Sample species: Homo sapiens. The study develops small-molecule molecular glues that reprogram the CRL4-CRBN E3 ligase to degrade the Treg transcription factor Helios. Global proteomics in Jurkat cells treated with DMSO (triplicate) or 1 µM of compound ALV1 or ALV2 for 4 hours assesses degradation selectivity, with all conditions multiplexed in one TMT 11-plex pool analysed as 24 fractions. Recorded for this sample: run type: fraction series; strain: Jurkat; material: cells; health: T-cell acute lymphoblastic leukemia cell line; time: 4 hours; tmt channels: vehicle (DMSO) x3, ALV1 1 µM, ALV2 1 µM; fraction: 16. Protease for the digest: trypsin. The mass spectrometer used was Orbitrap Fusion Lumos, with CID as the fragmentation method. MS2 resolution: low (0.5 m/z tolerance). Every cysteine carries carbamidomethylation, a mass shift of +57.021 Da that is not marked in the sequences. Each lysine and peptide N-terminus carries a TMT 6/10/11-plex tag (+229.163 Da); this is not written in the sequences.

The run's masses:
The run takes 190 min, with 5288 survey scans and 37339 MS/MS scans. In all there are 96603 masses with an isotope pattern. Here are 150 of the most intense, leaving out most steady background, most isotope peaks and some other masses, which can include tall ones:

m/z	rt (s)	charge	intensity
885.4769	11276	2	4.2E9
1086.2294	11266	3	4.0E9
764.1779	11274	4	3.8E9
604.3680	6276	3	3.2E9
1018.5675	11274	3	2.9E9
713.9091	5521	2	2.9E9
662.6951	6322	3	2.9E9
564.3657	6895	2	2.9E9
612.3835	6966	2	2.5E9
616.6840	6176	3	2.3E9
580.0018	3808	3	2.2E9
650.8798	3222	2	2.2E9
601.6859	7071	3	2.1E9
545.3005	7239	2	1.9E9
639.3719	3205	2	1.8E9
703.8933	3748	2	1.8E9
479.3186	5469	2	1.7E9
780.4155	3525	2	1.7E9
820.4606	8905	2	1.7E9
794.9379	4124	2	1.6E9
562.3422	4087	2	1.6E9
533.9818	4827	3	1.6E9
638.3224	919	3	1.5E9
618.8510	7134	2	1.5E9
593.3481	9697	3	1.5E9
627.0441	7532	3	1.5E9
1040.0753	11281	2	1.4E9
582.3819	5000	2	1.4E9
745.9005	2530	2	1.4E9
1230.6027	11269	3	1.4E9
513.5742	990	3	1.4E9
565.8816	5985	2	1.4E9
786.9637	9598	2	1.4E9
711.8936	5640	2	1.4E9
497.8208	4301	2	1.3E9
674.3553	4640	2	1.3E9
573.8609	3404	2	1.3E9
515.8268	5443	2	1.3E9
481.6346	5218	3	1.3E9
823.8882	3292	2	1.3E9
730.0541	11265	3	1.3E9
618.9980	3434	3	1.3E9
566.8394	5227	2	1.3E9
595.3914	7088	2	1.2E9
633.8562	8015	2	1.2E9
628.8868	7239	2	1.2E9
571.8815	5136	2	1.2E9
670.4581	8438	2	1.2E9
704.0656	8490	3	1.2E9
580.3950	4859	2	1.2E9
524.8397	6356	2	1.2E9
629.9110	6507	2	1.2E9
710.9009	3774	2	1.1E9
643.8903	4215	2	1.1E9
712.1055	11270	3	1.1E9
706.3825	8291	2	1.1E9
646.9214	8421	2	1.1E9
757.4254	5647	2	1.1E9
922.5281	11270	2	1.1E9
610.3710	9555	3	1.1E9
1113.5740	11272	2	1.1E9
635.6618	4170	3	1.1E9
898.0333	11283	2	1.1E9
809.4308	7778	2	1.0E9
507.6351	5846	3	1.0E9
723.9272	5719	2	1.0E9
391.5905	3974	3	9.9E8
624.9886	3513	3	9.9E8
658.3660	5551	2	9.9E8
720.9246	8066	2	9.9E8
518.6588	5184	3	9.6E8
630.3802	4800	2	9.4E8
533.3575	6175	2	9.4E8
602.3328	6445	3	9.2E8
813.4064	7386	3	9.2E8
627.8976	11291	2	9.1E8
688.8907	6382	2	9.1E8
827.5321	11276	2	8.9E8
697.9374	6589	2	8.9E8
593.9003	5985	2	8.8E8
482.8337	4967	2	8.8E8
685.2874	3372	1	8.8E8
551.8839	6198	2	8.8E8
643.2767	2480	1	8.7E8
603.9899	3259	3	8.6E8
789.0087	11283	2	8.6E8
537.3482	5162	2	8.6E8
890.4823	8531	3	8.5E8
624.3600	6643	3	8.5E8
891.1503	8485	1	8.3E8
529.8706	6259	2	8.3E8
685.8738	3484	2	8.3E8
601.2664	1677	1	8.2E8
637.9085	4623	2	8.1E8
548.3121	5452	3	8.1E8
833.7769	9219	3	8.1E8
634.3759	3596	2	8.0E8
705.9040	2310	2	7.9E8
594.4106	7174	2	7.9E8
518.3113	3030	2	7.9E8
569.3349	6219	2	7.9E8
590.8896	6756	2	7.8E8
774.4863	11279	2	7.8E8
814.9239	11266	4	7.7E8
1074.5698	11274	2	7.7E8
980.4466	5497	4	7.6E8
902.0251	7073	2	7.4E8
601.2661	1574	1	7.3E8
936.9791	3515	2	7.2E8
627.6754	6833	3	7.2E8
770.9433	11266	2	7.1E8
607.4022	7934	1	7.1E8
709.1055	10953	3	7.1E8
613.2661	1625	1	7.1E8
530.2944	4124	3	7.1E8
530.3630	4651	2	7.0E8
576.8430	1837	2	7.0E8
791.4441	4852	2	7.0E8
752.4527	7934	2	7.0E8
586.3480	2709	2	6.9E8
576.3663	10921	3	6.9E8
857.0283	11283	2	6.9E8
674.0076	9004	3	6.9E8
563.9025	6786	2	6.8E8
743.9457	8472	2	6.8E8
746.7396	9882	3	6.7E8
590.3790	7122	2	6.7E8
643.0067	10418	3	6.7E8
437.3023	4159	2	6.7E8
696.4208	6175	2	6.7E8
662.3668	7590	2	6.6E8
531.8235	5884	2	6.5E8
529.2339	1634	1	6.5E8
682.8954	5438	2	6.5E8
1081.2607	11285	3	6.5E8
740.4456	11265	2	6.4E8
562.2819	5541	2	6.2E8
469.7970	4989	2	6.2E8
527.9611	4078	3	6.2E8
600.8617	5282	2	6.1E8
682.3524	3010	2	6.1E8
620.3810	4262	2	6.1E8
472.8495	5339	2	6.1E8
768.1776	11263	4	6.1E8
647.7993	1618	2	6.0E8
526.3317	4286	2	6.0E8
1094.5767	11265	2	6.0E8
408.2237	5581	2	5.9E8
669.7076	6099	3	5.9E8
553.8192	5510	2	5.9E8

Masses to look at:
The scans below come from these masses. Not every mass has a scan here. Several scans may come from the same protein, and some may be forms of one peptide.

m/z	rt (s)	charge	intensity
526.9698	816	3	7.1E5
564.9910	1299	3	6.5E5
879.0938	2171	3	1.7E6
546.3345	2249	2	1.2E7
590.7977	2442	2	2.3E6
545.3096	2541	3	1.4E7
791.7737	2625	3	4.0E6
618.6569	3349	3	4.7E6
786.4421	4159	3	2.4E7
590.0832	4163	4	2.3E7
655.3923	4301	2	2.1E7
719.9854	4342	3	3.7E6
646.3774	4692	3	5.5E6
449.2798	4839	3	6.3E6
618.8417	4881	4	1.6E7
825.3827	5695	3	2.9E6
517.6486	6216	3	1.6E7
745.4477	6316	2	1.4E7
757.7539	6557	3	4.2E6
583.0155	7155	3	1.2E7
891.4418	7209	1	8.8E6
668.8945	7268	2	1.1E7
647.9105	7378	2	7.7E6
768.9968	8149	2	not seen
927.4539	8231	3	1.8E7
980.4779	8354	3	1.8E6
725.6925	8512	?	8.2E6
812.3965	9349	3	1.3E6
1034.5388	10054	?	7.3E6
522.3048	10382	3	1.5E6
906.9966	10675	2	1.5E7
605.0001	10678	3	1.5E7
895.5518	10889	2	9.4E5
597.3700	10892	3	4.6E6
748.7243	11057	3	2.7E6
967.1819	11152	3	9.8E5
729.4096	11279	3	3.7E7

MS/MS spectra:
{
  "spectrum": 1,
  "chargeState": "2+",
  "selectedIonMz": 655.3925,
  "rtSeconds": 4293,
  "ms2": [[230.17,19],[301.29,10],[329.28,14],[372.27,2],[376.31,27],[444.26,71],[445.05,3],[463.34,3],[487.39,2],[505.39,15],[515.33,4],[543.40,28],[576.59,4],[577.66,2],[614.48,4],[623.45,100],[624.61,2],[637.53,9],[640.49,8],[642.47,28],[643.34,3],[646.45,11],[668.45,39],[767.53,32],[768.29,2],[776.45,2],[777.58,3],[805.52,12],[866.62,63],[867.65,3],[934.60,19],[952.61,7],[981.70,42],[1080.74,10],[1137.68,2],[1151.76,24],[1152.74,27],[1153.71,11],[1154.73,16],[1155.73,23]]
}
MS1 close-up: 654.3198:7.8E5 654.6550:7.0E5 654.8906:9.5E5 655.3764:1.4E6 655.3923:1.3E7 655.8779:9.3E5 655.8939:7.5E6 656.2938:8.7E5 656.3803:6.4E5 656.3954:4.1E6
Top candidate: VDVVYEK (confident)
Source protein: Integrin alpha-L (ITGAL, P20701)
Peak identities:
ion	m/z
y_1	376.31
y_2	505.39
y_3	668.45
y_4	767.53
y_5	866.62
y_6	981.70
b_1	329.28
b_2	444.26
b_3	543.40
b_4	642.47
b_5	805.52
b_6	934.60
y_2-H2O	487.39
a_1	301.29
a_3	515.33
a_4	614.48
a_5	777.58
precursor-H2O(2+)	646.45
b_4+i	643.34
y_5+i	867.65

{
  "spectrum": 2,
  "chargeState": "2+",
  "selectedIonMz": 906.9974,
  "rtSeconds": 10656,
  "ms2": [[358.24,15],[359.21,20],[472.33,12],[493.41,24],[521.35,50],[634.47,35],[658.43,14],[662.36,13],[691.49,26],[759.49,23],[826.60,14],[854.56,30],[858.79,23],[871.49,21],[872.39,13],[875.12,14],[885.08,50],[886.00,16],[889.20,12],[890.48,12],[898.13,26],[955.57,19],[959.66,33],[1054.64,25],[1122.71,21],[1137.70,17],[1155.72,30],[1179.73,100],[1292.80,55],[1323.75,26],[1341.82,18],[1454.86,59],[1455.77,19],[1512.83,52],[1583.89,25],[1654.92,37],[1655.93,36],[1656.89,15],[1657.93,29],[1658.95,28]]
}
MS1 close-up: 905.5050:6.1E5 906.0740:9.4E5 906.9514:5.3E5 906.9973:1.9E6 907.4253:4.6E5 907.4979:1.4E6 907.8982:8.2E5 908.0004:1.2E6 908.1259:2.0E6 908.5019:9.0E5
Top candidate: AGYLGYTVTWLPSR (confident)
Source protein: Integrin alpha-L (ITGAL, P20701)
Peak identities:
ion	m/z
y_3	359.21
y_4	472.33
y_5	658.43
y_6	759.49
y_8	959.66
y_9	1122.71
y_10	1179.73
y_11	1292.80
y_13	1512.83
b_2	358.24
b_3	521.35
b_4	634.47
b_5	691.49
b_6	854.56
b_7	955.57
b_8	1054.64
b_9	1155.72
b_10	1341.82
b_11	1454.86
b_9-H2O	1137.70
b_10-H2O	1323.75
a_3	493.41
a_6	826.60
precursor-H2O(2+)	898.13

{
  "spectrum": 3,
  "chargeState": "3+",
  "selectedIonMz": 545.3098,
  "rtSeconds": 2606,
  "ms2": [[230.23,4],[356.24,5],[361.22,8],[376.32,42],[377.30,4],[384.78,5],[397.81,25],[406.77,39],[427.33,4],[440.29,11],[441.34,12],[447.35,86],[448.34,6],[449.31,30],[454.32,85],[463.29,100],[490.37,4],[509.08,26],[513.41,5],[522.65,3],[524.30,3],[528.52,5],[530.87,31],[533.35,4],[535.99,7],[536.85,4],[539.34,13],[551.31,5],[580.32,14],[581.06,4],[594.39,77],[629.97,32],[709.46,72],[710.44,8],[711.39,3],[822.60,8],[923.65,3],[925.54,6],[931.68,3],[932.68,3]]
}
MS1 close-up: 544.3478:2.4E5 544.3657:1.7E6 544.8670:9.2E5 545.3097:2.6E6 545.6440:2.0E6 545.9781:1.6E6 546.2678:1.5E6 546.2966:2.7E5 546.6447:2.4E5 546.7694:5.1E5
Top candidate: PSHCTIYVAK (confident)
Source protein: Leucine--tRNA ligase, cytoplasmic (LARS1, Q9P2J5)
Peak identities:
ion	m/z
y_1	376.32
y_2	447.35
y_4	709.46
y_5	822.60
y_6	923.65
b_3	551.31
b_4	711.39
b_4(2+)	356.24
b_5(2+)	406.77
b_6	925.54
b_6(2+)	463.29
b_8(2+)	594.39
b_9(2+)	629.97
b_5-H2O(2+)	397.81
b_6-H2O(2+)	454.32
b_7-H2O(2+)	535.99
precursor-H2O(3+)	539.34
y_1+i	377.30
y_2+i	448.34
y_4+i	710.44

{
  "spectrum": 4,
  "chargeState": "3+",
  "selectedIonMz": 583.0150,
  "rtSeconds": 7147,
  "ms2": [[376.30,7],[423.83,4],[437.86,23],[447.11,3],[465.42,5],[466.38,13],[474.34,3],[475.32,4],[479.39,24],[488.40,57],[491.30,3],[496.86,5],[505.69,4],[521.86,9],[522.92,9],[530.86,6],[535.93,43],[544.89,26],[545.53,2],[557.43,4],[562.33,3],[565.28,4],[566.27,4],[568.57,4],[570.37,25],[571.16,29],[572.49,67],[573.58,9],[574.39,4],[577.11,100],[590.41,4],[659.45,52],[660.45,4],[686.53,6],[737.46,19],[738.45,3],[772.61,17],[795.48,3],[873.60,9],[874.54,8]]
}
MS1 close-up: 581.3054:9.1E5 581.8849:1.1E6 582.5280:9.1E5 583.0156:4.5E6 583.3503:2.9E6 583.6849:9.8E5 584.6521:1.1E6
Top candidate: NFVFHTLSPVK (confident)
Source protein: Claspin (CLSPN, Q9HAW4)
Peak identities:
ion	m/z
y_1	376.30
y_2	475.32
y_3	572.49
y_4	659.45
y_5	772.61
y_6	873.60
b_2	491.30
b_3	590.41
b_4	737.46
b_6(2+)	488.40
b_7(2+)	544.89
b_10(2+)	686.53
y_8-H2O(2+)	570.37
b_2-NH3	474.34
b_6-H2O(2+)	479.39
b_7-H2O(2+)	535.93
a_3	562.33
precursor-H2O(3+)	577.11
y_3+i	573.58
y_4+i	660.45
b_4+i	738.45

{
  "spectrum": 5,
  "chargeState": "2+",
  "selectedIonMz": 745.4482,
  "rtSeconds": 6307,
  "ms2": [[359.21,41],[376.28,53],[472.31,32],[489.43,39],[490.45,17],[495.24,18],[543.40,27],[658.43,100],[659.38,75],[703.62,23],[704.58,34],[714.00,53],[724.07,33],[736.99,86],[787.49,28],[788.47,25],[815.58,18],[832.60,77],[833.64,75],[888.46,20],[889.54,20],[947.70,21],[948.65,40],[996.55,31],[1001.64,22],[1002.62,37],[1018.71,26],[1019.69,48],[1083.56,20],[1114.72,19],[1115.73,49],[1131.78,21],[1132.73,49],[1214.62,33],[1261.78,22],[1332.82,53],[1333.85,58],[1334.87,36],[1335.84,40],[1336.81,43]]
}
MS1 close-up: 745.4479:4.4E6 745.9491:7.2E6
Top candidate: Q(+0.98)LADETLLK (confident)
Source protein: Lamin-B1 (LMNB1, P20700)
Peak identities:
ion	m/z
y_1	376.28
y_2	489.43
y_4	703.62
y_5	832.60
y_6	947.70
y_7	1018.71
y_8	1131.78
b_1	359.21
b_2	472.31
b_3	543.40
b_4	658.43
b_5	787.49
b_6	888.46
b_7	1001.64
b_8	1114.72
y_5-NH3	815.58
y_2+i	490.45

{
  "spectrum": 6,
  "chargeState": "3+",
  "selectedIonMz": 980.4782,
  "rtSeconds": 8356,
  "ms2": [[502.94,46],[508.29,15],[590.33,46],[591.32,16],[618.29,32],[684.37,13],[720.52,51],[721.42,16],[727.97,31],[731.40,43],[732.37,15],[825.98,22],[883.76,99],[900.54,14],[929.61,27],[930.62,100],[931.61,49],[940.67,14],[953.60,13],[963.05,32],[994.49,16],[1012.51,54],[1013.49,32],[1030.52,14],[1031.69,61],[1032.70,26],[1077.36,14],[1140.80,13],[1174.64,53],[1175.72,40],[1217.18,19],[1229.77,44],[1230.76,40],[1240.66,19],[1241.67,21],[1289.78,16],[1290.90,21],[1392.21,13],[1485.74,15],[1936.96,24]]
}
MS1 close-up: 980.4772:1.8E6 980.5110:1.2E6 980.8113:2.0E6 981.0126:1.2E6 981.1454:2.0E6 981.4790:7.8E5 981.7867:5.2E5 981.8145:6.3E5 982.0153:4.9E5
Top candidate: YDRPQDSEFSPVDNCLQSVLGQR (confident)
Source protein: Striatin-interacting protein 2 (STRIP2, Q9ULQ0)
Peak identities:
ion	m/z
y_8	900.54
y_10	1174.64
y_11	1289.78
y_13	1485.74
b_2	508.29
b_6(2+)	502.94
b_9(2+)	684.37
b_10(2+)	727.97
b_12(2+)	825.98
b_13(2+)	883.76
b_14(2+)	940.67
b_16(2+)	1077.36
b_17(2+)	1140.80
b_20(2+)	1290.90
y_10+i	1175.72

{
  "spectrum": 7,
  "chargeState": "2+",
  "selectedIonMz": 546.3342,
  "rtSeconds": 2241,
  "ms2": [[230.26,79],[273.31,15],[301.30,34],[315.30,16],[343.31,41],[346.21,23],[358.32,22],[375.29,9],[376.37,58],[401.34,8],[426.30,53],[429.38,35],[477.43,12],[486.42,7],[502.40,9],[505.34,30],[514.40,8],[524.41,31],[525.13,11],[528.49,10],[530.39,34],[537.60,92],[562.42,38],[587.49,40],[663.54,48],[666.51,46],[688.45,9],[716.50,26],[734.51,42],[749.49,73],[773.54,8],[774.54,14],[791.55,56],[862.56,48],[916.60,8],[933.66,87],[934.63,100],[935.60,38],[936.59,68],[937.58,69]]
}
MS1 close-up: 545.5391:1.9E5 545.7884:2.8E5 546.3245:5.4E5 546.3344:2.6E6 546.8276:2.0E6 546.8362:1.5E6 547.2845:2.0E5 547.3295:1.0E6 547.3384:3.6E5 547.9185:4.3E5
Top candidate: no reliable match

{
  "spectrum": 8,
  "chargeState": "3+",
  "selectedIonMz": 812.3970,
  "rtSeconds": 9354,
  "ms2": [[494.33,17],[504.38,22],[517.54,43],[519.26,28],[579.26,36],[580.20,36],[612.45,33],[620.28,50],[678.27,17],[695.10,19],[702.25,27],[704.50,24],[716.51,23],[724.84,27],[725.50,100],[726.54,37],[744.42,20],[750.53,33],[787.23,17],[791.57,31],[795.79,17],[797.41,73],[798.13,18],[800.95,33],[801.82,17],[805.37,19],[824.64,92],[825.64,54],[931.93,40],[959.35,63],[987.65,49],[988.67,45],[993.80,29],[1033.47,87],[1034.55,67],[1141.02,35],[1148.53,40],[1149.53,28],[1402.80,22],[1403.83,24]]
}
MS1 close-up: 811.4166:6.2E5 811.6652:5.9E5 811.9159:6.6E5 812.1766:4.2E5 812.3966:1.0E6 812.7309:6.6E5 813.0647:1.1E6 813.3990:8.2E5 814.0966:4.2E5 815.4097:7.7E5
Top candidate: TPALIVYGDQDPMGQTSFEH (fairly confident)
Source protein: Putative protein-lysine deacylase ABHD14B (ABHD14B, Q96IU4)
Peak identities:
ion	m/z
y_4	519.26
y_5	620.28
y_7	805.37
y_9	1033.47
y_9(2+)	517.54
y_10	1148.53
y_13(2+)	724.84
b_4	612.45
b_5	725.50
b_6	824.64
b_7	987.65
b_7(2+)	494.33
b_11	1402.80
b_11(2+)	702.25
b_12(2+)	750.53
b_16(2+)	959.35
b_19(2+)	1141.02
b_17-H2O(2+)	993.80
b_5+i	726.54
b_6+i	825.64
y_9+i	1034.55
y_10+i	1149.53

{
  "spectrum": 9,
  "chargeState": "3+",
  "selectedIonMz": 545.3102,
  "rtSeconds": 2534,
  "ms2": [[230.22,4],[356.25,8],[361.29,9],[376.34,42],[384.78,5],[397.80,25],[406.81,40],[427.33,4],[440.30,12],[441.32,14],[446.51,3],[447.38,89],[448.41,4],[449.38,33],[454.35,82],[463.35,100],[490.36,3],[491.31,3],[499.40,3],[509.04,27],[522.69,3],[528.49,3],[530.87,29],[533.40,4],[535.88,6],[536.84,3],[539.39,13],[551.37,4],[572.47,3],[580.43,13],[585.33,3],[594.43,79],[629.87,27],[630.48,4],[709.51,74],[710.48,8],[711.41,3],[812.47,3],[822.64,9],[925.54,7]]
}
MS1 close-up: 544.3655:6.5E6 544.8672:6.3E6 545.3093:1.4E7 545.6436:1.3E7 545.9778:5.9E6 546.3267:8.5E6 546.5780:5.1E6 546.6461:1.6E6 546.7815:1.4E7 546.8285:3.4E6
Same precursor as scan 3. Shared peaks include that scan's b_6, b_6(2+), b_8(2+), b_9(2+), y_1, y_2, y_4 and y_5.
Top candidate: PSHCTIYVAK (confident)
Source protein: Leucine--tRNA ligase, cytoplasmic (LARS1, Q9P2J5)
Peak identities:
ion	m/z
y_1	376.34
y_2	447.38
y_4	709.51
y_5	822.64
b_3	551.37
b_4	711.41
b_4(2+)	356.25
b_5	812.47
b_5(2+)	406.81
b_6	925.54
b_6(2+)	463.35
b_8(2+)	594.43
b_9(2+)	629.87
y_3-H2O	528.49
b_5-H2O(2+)	397.80
b_6-H2O(2+)	454.35
b_7-H2O(2+)	535.88
b_8-H2O(2+)	585.33
precursor-H2O(3+)	539.39
y_2+i	448.41
y_4+i	710.48

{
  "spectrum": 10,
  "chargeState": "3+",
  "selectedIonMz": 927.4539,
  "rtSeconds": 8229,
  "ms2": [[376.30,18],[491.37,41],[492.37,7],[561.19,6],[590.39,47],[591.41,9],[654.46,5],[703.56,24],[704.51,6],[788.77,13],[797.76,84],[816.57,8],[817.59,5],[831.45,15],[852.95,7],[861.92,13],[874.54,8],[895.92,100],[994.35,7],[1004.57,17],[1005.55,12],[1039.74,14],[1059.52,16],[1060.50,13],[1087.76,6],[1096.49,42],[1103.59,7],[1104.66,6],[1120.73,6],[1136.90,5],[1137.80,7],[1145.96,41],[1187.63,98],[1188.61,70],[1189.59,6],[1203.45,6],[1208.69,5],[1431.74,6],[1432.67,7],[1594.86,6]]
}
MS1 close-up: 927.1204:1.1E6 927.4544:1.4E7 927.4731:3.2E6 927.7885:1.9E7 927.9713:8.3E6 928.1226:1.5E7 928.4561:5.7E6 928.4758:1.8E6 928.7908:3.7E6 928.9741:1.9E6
Top candidate: NQEDDVEQPFNDSGCLLVDK (confident)
Source protein: Claspin (CLSPN, Q9HAW4)
Peak identities:
ion	m/z
y_1	376.30
y_2	491.37
y_3	590.39
y_4	703.56
y_5	816.57
y_8	1120.73
y_12(2+)	797.76
y_13(2+)	861.92
b_5	831.45
b_7	1059.52
b_8	1187.63
b_10	1431.74
b_13(2+)	874.54
b_16(2+)	1039.74
b_17(2+)	1096.49
b_18(2+)	1145.96
y_8-NH3	1103.59
y_12-H2O(2+) or y_12-NH3(2+)	788.77
y_2+i	492.37
y_3+i	591.41
y_4+i	704.51
y_5+i	817.59
b_7+i	1060.50
y_8-NH3+i	1104.66
b_8+i	1188.61

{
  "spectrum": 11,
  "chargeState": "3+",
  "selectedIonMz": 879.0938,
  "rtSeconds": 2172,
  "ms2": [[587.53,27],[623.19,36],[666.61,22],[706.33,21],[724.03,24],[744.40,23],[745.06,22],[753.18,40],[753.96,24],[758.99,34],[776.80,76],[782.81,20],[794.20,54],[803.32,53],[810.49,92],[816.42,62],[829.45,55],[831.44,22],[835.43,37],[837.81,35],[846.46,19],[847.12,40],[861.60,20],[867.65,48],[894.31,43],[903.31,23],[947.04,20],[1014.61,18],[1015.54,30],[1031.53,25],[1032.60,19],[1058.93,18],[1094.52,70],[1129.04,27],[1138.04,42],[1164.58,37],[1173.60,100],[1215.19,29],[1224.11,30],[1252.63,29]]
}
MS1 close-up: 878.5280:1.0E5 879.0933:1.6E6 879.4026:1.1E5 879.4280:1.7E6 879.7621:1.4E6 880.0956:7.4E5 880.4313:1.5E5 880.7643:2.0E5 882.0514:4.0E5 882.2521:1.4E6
Top candidate: RVDVEESEASSSVSISHSASATGN (confident)
Source protein: Lamin-B1 (LMNB1, P20700)
Peak identities:
ion	m/z
y_8	744.40
y_9	831.44
y_11	1031.53
b_8	1173.60
b_8(2+)	587.53
b_10(2+)	666.61
b_12(2+)	753.18
b_13(2+)	803.32
b_14(2+)	846.46
b_15(2+)	903.31
b_18(2+)	1058.93
b_18(3+)	706.33
b_19(2+)	1094.52
b_20(2+)	1138.04
b_20(3+)	758.99
b_22(3+)	816.42
b_23(3+)	835.43
b_20-NH3(2+) or b_20-H2O(2+)	1129.04
y_11+i	1032.60

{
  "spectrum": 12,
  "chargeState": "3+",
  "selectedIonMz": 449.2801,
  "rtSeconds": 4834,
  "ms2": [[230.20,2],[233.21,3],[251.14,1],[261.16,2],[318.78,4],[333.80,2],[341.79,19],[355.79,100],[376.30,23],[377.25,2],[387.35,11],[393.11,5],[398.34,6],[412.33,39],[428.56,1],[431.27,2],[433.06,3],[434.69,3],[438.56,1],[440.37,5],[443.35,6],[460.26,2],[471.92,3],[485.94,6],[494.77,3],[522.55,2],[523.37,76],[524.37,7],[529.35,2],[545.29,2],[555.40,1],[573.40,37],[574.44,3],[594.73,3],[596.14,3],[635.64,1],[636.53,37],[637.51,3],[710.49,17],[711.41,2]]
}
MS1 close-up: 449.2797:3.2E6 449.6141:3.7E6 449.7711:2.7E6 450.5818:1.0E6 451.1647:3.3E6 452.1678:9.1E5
Top candidate: ETLHLFK (confident)
Source protein: SCL-interrupting locus protein (STIL, Q15468)
Peak identities:
ion	m/z
y_1	376.30
y_2	523.37
y_3	636.53
y_3(2+)	318.78
y_4(2+)	387.35
b_2	460.26
b_3	573.40
b_4	710.49
b_4(2+)	355.79
b_5(2+)	412.33
y_1+i	377.25
y_2+i	524.37
b_3+i	574.44
y_3+i	637.51
b_4+i	711.41

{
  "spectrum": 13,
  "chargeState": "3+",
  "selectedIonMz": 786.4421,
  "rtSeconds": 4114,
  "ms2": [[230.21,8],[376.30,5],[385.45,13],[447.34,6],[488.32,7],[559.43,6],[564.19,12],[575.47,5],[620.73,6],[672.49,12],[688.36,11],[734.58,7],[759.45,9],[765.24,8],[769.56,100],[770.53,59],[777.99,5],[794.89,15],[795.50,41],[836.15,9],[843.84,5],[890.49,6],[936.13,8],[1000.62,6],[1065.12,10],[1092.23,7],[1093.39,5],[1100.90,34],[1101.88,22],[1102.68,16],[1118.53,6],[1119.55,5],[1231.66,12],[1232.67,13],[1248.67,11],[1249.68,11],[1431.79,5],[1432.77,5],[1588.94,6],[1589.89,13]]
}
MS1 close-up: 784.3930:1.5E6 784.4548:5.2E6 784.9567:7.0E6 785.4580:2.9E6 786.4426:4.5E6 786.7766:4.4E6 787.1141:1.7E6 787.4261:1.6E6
Top candidate: EEAEAMNNLKPPQAK (confident)
Source protein: Ashwin (C2orf49, Q9BVC5)
Peak identities:
ion	m/z
y_1	376.30
y_2	447.34
y_3	575.47
y_4	672.49
y_5	769.56
y_5(2+)	385.45
y_6(2+)	564.19
y_7(2+)	620.73
y_9(2+)	734.58
b_2	488.32
b_3	559.43
b_4	688.36
b_5	759.45
b_6	890.49
b_8	1118.53
b_9	1231.66
b_10	1588.94
b_10(2+)	794.89
b_11(2+)	843.84
y_5+i	770.53

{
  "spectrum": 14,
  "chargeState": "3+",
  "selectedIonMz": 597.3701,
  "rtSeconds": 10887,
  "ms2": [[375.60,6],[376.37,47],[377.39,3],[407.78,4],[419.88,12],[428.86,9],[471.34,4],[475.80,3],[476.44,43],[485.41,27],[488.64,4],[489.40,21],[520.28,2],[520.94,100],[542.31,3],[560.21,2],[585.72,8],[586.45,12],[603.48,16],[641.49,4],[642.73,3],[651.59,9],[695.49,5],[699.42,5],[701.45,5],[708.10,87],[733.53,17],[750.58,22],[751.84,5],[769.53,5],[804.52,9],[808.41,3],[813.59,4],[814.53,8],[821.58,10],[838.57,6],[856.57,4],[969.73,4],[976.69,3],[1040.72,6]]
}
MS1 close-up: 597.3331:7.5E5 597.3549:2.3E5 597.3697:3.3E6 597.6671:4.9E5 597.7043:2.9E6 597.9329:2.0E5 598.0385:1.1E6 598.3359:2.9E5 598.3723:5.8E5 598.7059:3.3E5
Top candidate: QLAVQSLAFNLK (confident)
Source protein: Ubiquitin-conjugating enzyme E2 J2 (UBE2J2, Q8N2K1)
Peak identities:
ion	m/z
y_1	376.37
y_2	489.40
y_3	603.48
y_4	750.58
y_5	821.58
b_2	471.34
b_3	542.31
b_4	641.49
b_5	769.53
b_6	856.57
b_6(2+)	428.86
b_7	969.73
b_7(2+)	485.41
b_8	1040.72
b_8(2+)	520.94
b_11(2+)	708.10
y_3-NH3	586.45
y_4-NH3	733.53
y_5-NH3	804.52
b_6-H2O	838.57
b_6-H2O(2+)	419.88
b_7-H2O(2+)	476.44
b_10(2+) or y_10-H2O(2+)	651.59
y_1+i	377.39

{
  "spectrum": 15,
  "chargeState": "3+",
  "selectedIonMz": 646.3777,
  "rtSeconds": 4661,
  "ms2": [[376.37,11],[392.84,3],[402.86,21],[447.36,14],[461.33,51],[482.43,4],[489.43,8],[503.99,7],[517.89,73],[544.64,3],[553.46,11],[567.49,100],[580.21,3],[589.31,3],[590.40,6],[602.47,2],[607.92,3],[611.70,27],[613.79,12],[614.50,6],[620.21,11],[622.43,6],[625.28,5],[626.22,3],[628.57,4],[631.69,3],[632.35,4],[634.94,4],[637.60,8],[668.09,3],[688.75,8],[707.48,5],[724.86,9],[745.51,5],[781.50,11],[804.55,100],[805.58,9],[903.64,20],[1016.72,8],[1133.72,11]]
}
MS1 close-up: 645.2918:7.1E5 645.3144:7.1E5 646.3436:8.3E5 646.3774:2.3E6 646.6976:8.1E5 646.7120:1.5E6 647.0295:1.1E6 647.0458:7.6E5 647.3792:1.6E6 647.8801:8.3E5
Top candidate: TTTGPPHLVPPQPLPR (fairly confident)
Source protein: Transcription termination factor 2 (TTF2, Q9UNY4)
Peak identities:
ion	m/z
y_4	482.43
y_6	707.48
y_7	804.55
y_7(2+)	402.86
y_8	903.64
y_9	1016.72
b_4	590.40
b_7(2+)	461.33
b_8(2+)	517.89
b_9	1133.72
b_9(2+)	567.49
y_7+i	805.58

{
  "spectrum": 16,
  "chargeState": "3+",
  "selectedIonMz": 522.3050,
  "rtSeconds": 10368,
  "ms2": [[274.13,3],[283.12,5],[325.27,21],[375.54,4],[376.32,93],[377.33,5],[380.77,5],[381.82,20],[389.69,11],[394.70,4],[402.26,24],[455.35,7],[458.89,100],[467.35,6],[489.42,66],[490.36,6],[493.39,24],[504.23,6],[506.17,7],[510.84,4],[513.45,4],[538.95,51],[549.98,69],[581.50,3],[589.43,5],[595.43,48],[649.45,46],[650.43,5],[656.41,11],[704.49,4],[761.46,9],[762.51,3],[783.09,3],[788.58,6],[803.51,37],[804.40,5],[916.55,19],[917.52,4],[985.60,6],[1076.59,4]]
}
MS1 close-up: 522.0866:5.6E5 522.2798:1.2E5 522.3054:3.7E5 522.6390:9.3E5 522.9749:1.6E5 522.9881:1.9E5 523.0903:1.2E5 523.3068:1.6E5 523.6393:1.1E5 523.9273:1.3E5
Top candidate: TPPMFLCIK (confident)
Source protein: Nuclear receptor coactivator 7 (NCOA7, Q8NI08)
Peak identities:
ion	m/z
y_1	376.32
y_2	489.42
y_3	649.45
y_3(2+)	325.27
y_4(2+)	381.82
y_5(2+)	455.35
b_4	656.41
b_5	803.51
b_5(2+)	402.26
b_6	916.55
b_6(2+)	458.89
b_7	1076.59
b_7(2+)	538.95
b_8(2+)	595.43
y_1+i	377.33
y_2+i	490.36
y_3+i	650.43
b_5+i	804.40
b_6+i	917.52

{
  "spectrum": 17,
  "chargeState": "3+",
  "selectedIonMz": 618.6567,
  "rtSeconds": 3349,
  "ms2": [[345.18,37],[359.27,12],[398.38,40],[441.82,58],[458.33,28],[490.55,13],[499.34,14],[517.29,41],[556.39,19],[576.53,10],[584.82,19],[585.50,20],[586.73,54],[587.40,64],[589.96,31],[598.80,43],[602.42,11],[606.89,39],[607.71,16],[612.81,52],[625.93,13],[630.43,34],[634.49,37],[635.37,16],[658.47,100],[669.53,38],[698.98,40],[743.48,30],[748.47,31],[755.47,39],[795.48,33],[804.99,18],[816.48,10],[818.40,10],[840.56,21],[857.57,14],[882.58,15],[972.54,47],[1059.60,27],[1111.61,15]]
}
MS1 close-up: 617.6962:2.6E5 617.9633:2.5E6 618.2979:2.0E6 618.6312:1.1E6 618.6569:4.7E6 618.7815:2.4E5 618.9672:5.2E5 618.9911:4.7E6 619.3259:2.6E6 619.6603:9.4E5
Top candidate: LDEDDSCSLLTK (leaning)
Source protein: Claspin (CLSPN, Q9HAW4), if the peptide is right
Peak identities:
ion	m/z
y_9(2+)	634.49
y_10(2+)	698.98
b_2	458.33
b_3	587.40
b_8(2+)	576.53
y_1-NH3	359.27
precursor-H2O(3+)	612.81

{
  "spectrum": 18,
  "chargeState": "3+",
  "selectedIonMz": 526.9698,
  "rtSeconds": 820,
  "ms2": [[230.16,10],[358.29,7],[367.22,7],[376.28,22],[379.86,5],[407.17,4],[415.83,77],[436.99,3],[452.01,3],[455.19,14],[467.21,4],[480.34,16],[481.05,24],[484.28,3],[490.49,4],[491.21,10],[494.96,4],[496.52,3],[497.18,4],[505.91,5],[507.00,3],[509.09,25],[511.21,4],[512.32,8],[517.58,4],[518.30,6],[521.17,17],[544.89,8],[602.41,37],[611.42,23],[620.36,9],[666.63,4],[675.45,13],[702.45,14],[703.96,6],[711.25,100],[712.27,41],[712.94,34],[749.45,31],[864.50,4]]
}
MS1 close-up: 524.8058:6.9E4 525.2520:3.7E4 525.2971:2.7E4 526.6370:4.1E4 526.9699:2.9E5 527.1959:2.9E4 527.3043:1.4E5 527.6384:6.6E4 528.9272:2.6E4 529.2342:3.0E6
Top candidate: QKDEEDK (fairly confident)
Source protein: AH receptor-interacting protein (AIP, O00170)
Peak identities:
ion	m/z
y_1	376.28
y_2	491.21
y_3	620.36
y_4	749.45
y_5	864.50
y_6(2+)	611.42
b_3(2+)	415.83
b_4(2+)	480.34
b_5(2+)	544.89
b_6(2+)	602.41
precursor-H2O(3+)	521.17

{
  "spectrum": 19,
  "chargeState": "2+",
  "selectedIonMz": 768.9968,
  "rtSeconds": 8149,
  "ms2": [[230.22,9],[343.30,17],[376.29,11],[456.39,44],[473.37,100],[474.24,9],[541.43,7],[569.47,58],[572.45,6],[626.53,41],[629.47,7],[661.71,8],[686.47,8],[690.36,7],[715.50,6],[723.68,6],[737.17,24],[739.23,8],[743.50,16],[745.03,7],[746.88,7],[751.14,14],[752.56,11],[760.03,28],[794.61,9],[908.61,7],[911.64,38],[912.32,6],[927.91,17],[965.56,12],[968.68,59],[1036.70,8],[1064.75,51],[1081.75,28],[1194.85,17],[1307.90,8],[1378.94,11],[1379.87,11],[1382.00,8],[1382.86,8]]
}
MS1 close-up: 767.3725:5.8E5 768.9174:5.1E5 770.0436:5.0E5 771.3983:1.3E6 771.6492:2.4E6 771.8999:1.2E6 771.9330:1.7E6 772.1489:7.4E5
Top candidate: LLLGPAGGGVPK (confident)
Source protein: Flt3-interacting zinc finger protein 1 (FIZ1, Q96SL8)
Peak identities:
ion	m/z
y_1	376.29
y_2	473.37
y_3	572.45
y_4	629.47
y_5	686.47
y_6	743.50
y_8	911.64
y_9	968.68
y_10	1081.75
y_11	1194.85
b_1	343.30
b_2	456.39
b_3	569.47
b_4	626.53
b_5	723.68
b_6	794.61
b_8	908.61
b_9	965.56
b_10	1064.75
a_10	1036.70
precursor-H2O(2+)	760.03
y_2+i	474.24

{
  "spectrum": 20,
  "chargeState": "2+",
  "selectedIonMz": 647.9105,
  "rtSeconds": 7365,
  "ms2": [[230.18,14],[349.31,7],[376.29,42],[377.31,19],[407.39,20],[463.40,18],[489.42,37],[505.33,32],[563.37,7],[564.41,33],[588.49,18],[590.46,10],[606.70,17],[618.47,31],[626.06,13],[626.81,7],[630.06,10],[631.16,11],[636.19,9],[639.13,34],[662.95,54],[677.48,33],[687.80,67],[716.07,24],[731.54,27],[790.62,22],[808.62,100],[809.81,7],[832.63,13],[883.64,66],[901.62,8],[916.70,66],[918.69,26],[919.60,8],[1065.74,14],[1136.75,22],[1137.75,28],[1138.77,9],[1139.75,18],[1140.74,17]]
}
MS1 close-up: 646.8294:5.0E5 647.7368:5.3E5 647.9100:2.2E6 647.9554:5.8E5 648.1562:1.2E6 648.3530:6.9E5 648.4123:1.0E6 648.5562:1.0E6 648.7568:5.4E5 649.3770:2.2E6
Top candidate: FQLLTSK (confident)
Source protein: SCL-interrupting locus protein (STIL, Q15468)
Peak identities:
ion	m/z
y_1	376.29
y_2	463.40
y_3	564.41
y_4	677.48
y_5	790.62
y_6	918.69
b_1	377.31
b_2	505.33
b_3	618.47
b_4	731.54
b_5	832.63
b_6	919.60
a_1	349.31
a_3	590.46
b_6-H2O or y_6-NH3	901.62
precursor-H2O(2+)	639.13

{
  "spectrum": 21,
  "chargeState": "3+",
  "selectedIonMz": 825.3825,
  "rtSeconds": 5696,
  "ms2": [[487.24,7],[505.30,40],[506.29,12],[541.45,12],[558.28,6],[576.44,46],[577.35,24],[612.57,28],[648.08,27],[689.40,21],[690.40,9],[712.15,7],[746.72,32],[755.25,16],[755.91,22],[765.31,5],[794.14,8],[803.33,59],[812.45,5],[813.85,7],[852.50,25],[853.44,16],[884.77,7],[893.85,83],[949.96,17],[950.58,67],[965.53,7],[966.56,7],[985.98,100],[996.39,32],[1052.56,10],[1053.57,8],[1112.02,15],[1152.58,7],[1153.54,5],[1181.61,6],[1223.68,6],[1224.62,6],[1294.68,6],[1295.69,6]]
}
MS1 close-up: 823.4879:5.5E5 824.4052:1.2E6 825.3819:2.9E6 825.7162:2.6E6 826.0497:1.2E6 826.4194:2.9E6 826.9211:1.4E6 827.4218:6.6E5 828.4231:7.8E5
Top candidate: YEGSGEDGGAAAQSLYIAN(+0.98)HAY (doubtful); or YEGSGEDGGAAAQ(+0.98)SLYIANHAY (doubtful)
Positional isomers that this scan does not fully resolve.
Source protein: Fructose-bisphosphate aldolase C (ALDOC, P09972), if the peptide is right
Peak identities for the first candidate:
ion	m/z
y_4	505.30
y_5	576.44
y_6	689.40
y_8	965.53
y_9	1052.56
b_9(2+)	541.45
b_10	1152.58
b_11	1223.68
b_11(2+)	612.57
b_12	1294.68
b_12(2+)	648.08
b_13(2+)	712.15
b_14(2+)	755.25
b_16(2+)	893.85
b_17(2+)	949.96
y_4-H2O	487.24
y_5-H2O	558.28
b_14-H2O(2+)	746.72
y_7 or b_6	852.50
y_4+i	506.29
y_6+i	690.40
b_10+i	1153.54
b_12+i	1295.69

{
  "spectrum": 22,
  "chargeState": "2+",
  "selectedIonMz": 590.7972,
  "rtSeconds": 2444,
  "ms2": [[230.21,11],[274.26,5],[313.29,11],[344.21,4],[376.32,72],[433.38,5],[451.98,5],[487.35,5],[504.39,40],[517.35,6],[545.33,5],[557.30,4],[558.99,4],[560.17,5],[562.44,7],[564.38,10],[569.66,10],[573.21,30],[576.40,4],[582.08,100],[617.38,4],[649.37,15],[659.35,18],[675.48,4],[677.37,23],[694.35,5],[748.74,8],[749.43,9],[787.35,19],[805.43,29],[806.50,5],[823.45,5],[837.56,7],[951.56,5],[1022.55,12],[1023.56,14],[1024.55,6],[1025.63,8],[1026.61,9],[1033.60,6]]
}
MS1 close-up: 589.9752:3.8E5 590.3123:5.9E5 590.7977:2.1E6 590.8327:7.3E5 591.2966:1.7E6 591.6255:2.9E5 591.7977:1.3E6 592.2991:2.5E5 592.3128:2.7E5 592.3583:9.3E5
Top candidate: unknown

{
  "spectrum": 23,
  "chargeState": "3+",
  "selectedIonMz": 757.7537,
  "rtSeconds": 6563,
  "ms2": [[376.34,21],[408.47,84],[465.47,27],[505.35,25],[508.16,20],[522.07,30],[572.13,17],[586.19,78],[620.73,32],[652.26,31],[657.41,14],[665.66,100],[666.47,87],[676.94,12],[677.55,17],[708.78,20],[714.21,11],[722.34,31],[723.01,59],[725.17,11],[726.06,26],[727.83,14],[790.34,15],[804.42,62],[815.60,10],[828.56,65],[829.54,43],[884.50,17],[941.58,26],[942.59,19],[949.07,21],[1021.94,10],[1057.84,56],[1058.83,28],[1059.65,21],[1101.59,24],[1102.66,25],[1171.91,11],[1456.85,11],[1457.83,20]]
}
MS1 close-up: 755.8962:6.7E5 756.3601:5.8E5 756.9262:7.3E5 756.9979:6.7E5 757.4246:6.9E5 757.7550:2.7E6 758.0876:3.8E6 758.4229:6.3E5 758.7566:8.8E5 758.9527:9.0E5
Top candidate: KLDNLQCLYCEK (confident)
Source protein: Zinc finger protein 277 (ZNF277, Q9NRM2)
Peak identities:
ion	m/z
y_1	376.34
y_2	505.35
y_4	828.56
y_5	941.58
y_6	1101.59
y_9	1456.85
b_3	815.60
b_3(2+)	408.47
b_4(2+)	465.47
b_5(2+)	522.07
b_6(2+)	586.19
b_8(2+)	722.34
b_9(2+)	804.42
b_7(2+) or y_3	665.66
y_4+i	829.54
y_5+i	942.59

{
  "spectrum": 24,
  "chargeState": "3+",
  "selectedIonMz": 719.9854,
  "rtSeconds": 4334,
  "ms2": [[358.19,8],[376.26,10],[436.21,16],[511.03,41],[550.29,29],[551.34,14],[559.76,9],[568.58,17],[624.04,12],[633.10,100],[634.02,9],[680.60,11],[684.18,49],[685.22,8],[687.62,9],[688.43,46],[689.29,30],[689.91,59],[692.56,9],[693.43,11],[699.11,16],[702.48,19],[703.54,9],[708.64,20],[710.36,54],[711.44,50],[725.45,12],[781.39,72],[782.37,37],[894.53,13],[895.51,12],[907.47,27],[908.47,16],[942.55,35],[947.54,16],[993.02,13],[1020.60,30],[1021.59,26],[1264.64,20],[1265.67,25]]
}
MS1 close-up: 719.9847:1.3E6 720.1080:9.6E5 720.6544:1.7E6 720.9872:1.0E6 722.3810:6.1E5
Top candidate: SVCDTDIDELACNCTR (confident)
Source protein: F-box/LRR-repeat protein 4 (FBXL4, Q9UKA2)
Peak identities:
ion	m/z
y_3	436.21
y_4	550.29
y_5	710.36
y_6	781.39
y_7	894.53
y_11(2+)	684.18
b_6	907.47
b_7	1020.60
b_7(2+)	511.03
b_8(2+)	568.58
b_9	1264.64
b_9(2+)	633.10
b_9-H2O(2+)	624.04
b_10-H2O(2+)	680.60
y_4+i	551.34
y_6+i	782.37
b_6+i	908.47

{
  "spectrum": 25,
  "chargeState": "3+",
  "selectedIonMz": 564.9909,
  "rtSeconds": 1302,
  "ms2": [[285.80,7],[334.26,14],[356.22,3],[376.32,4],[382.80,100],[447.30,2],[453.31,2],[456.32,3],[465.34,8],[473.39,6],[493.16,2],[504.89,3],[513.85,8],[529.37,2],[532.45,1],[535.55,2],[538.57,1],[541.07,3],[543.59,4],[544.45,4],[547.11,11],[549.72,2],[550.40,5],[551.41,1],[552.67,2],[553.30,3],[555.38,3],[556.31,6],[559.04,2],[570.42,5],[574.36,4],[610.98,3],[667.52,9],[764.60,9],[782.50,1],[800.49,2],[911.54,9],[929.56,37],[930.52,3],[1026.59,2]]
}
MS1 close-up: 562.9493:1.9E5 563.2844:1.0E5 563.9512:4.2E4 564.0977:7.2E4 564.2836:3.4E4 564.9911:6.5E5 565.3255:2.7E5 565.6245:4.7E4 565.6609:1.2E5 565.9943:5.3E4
Top candidate: ESGLLAEQYPK (fairly confident)
Source protein: Dynein axonemal heavy chain 12 (DNAH12, Q6ZR08)
Peak identities:
ion	m/z
y_1	376.32
y_2	473.39
y_4	764.60
y_4(2+)	382.80
y_5(2+)	447.30
b_6	800.49
b_7	929.56
b_7(2+)	465.34
b_9(2+)	610.98
b_5-H2O(2+)	356.22
b_7-H2O	911.54
b_7+i	930.52

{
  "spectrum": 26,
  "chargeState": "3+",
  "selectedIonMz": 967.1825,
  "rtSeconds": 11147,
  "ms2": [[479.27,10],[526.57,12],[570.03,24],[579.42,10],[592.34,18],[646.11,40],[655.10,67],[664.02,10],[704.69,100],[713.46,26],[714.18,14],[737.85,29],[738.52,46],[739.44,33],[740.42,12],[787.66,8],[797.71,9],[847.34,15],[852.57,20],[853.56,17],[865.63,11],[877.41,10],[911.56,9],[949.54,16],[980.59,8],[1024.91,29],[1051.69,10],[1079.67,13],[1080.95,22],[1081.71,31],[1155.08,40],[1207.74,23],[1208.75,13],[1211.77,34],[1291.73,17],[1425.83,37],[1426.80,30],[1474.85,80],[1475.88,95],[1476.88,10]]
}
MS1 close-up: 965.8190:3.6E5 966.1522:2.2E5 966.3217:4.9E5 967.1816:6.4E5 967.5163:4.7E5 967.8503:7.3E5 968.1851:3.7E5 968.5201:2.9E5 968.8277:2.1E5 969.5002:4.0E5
Top candidate: HLVTGQN(+0.98)ASSTVPAVQNLLFLCGSR (leaning); or HLVTGQ(+0.98)NASSTVPAVQNLLFLCGSR (doubtful)
Positional isomers that this scan does not fully resolve.
Source protein: Glutamine amidotransferase-like class 1 domain-containing protein 1 (GATD1, Q8NB37), if the peptide is right
Peak identities for the first candidate:
ion	m/z
y_4	479.27
y_5	592.34
y_6	739.44
y_7	852.57
y_9	1079.67
y_10	1207.74
y_13	1474.85
y_13(2+)	737.85
y_14(2+)	787.66
b_3	579.42
b_6	865.63
b_7	980.59
b_8	1051.69
b_8(2+)	526.57
b_9(2+)	570.03
b_11(2+)	664.02
b_12	1425.83
b_12(2+)	713.46
b_14(2+)	797.71
b_15(2+)	847.34
b_18(2+)	1024.91
b_20(2+)	1155.08
b_12-H2O(2+)	704.69
y_6+i	740.42
y_10+i	1208.75
b_12+i	1426.80

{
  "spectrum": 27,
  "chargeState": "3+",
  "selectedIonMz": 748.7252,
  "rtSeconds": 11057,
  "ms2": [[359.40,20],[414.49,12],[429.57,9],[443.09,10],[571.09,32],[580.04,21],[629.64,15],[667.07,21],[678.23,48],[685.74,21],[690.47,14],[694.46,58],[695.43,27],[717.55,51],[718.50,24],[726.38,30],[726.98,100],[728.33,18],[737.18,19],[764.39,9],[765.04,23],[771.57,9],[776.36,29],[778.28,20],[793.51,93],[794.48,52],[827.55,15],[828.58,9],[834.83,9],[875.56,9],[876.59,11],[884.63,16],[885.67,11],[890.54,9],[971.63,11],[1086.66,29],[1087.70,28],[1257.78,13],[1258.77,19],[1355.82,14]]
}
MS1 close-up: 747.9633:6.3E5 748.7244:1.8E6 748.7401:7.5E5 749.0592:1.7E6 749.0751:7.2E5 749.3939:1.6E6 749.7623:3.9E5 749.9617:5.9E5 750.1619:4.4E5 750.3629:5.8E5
Top candidate: unassigned

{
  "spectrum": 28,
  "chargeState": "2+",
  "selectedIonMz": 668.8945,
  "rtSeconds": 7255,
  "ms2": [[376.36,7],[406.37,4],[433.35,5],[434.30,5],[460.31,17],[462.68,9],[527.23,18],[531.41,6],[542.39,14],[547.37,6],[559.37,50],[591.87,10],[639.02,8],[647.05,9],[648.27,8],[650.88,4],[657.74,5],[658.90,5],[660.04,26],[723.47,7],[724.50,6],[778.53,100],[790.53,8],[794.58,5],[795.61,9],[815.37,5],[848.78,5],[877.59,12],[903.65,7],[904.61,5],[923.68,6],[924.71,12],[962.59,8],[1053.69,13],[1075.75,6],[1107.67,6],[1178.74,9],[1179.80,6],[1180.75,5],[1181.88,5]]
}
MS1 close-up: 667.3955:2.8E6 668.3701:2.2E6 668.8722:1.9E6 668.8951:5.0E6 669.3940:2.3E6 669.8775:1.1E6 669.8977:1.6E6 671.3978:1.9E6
Top candidate: GFITLSNLSR (leaning)
Source protein: Flt3-interacting zinc finger protein 1 (FIZ1, Q96SL8), if the peptide is right
Peak identities:
ion	m/z
y_7	790.53
y_8	903.65
b_2	434.30
b_3	547.37
b_7	962.59
b_8	1075.75
y_5-NH3	559.37
a_2	406.37
precursor-H2O(2+)	660.04
y_8+i	904.61

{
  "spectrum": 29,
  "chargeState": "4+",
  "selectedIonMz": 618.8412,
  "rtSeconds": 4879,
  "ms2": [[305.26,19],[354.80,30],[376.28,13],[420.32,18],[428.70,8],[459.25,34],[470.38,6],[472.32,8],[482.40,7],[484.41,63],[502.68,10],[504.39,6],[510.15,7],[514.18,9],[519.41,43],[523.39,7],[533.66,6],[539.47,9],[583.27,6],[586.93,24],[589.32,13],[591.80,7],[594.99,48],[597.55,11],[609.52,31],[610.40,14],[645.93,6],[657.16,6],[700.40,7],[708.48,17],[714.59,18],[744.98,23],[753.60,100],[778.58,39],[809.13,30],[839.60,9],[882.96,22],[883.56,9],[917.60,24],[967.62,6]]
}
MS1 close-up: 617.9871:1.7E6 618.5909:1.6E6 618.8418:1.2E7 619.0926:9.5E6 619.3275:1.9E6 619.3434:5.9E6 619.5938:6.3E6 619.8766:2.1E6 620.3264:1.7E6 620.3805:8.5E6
Top candidate: IEHVMQPLLHQPSDNQK (confident)
Source protein: SCL-interrupting locus protein (STIL, Q15468)
Peak identities:
ion	m/z
y_1	376.28
y_2	504.39
y_6	917.60
y_6(2+)	459.25
y_7(2+)	523.39
y_8(2+)	591.80
y_11(2+)	753.60
y_11(3+)	502.68
y_13(2+)	882.96
b_2	472.32
b_3	609.52
b_3(2+)	305.26
b_4	708.48
b_4(2+)	354.80
b_5	839.60
b_5(2+)	420.32
b_6	967.62
b_6(2+)	484.41
b_9(2+)	645.93
b_10(2+)	714.59
b_11(2+)	778.58
b_11(3+)	519.41
b_8(2+) or y_13(3+)	589.32
b_3+i	610.40

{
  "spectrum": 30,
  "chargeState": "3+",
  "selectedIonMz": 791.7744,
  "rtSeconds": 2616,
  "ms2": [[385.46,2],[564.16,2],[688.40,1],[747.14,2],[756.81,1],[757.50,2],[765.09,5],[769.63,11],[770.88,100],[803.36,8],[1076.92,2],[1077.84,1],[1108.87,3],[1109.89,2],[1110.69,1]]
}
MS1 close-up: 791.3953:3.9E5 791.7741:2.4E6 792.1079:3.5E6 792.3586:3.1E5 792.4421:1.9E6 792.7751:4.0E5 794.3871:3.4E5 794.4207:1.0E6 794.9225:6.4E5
Against scan 13, the neutral mass is about 16.00 Da heavier. The peaks in common include scan 13's b_4, y_5, y_5(2+) and y_6(2+). Shifted by that mass, divided by the ion's charge: scan 13's b_10(2+) to 803.36.
Top candidate: EEAEAM(+15.99)NNLKPPQAK (tentative)
Source protein: Ashwin (C2orf49, Q9BVC5), if the peptide is right
Peak identities:
ion	m/z
y_5	769.63
y_5(2+)	385.46
y_6(2+)	564.16
b_4	688.40
b_10(2+)	803.36
y_6-H2O	1108.87
y_6-H2O+i	1109.89

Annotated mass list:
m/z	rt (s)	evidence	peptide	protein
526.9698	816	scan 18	QKDEEDK	AIP
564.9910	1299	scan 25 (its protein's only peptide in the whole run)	ESGLLAEQYPK	DNAH12 (rests on one peptide)
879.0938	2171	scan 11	RVDVEESEASSSVSISHSASATGN	LMNB1
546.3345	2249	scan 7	unassigned	-
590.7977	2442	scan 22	unassigned	-
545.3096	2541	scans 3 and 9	PSHCTIYVAK	LARS1
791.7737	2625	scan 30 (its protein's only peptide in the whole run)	EEAEAM(+15.99)NNLKPPQAK (uncertain)	C2orf49, if the peptide is right (rests on one peptide)
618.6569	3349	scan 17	LDEDDSCSLLTK (uncertain)	CLSPN, if the peptide is right
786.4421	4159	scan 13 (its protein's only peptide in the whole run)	EEAEAMNNLKPPQAK	C2orf49 (rests on one peptide)
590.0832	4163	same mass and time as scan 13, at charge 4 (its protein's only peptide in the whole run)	EEAEAMNNLKPPQAK	C2orf49 (rests on one peptide)
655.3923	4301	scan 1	VDVVYEK	ITGAL
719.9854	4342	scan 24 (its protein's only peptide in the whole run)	SVCDTDIDELACNCTR	FBXL4 (rests on one peptide)
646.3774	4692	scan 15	TTTGPPHLVPPQPLPR	TTF2
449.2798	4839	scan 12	ETLHLFK	STIL
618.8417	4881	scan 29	IEHVMQPLLHQPSDNQK	STIL
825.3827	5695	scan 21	YEGSGEDGGAAAQSLYIAN(+0.98)HAY (only a guess)	ALDOC, if the peptide is right
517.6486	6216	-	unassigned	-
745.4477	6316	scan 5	Q(+0.98)LADETLLK	LMNB1
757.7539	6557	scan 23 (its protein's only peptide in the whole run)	KLDNLQCLYCEK	ZNF277 (rests on one peptide)
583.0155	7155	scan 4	NFVFHTLSPVK	CLSPN
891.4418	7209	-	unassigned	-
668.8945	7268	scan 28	GFITLSNLSR (uncertain)	FIZ1, if the peptide is right
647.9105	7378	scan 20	FQLLTSK	STIL
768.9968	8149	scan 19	LLLGPAGGGVPK	FIZ1
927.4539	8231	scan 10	NQEDDVEQPFNDSGCLLVDK	CLSPN
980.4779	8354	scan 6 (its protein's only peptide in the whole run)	YDRPQDSEFSPVDNCLQSVLGQR	STRIP2 (rests on one peptide)
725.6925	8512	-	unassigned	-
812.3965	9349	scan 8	TPALIVYGDQDPMGQTSFEH	ABHD14B
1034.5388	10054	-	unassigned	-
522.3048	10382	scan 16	TPPMFLCIK	NCOA7
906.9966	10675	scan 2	AGYLGYTVTWLPSR	ITGAL
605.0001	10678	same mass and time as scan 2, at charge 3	AGYLGYTVTWLPSR	ITGAL
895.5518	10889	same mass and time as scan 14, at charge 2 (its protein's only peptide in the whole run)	QLAVQSLAFNLK	UBE2J2 (rests on one peptide)
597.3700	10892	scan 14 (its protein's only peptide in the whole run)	QLAVQSLAFNLK	UBE2J2 (rests on one peptide)
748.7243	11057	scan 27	unassigned	-
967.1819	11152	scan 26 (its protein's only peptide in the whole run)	HLVTGQN(+0.98)ASSTVPAVQNLLFLCGSR (uncertain)	GATD1, if the peptide is right (rests on one peptide)
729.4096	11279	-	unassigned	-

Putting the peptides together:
- Scans 1 and 2: 2 peptides of Integrin alpha-L (ITGAL, P20701). These scans cover residues 401-414 and 1081-1087 of its 1170 residues.
- Scans 4 and 10: 2 peptides of Claspin (CLSPN, Q9HAW4). These scans cover residues 193-212 and 1282-1292 of its 1339 residues. Scan 17 may belong here too.
- Scans 5 and 11: 2 peptides of Lamin-B1 (LMNB1, P20700). These scans cover residues 183-191 and 418-441 of its 586 residues.
- Scans 12, 20 and 29: 3 peptides of SCL-interrupting locus protein (STIL, Q15468). These scans cover residues 328-341 and 920-936 of its 1287 residues.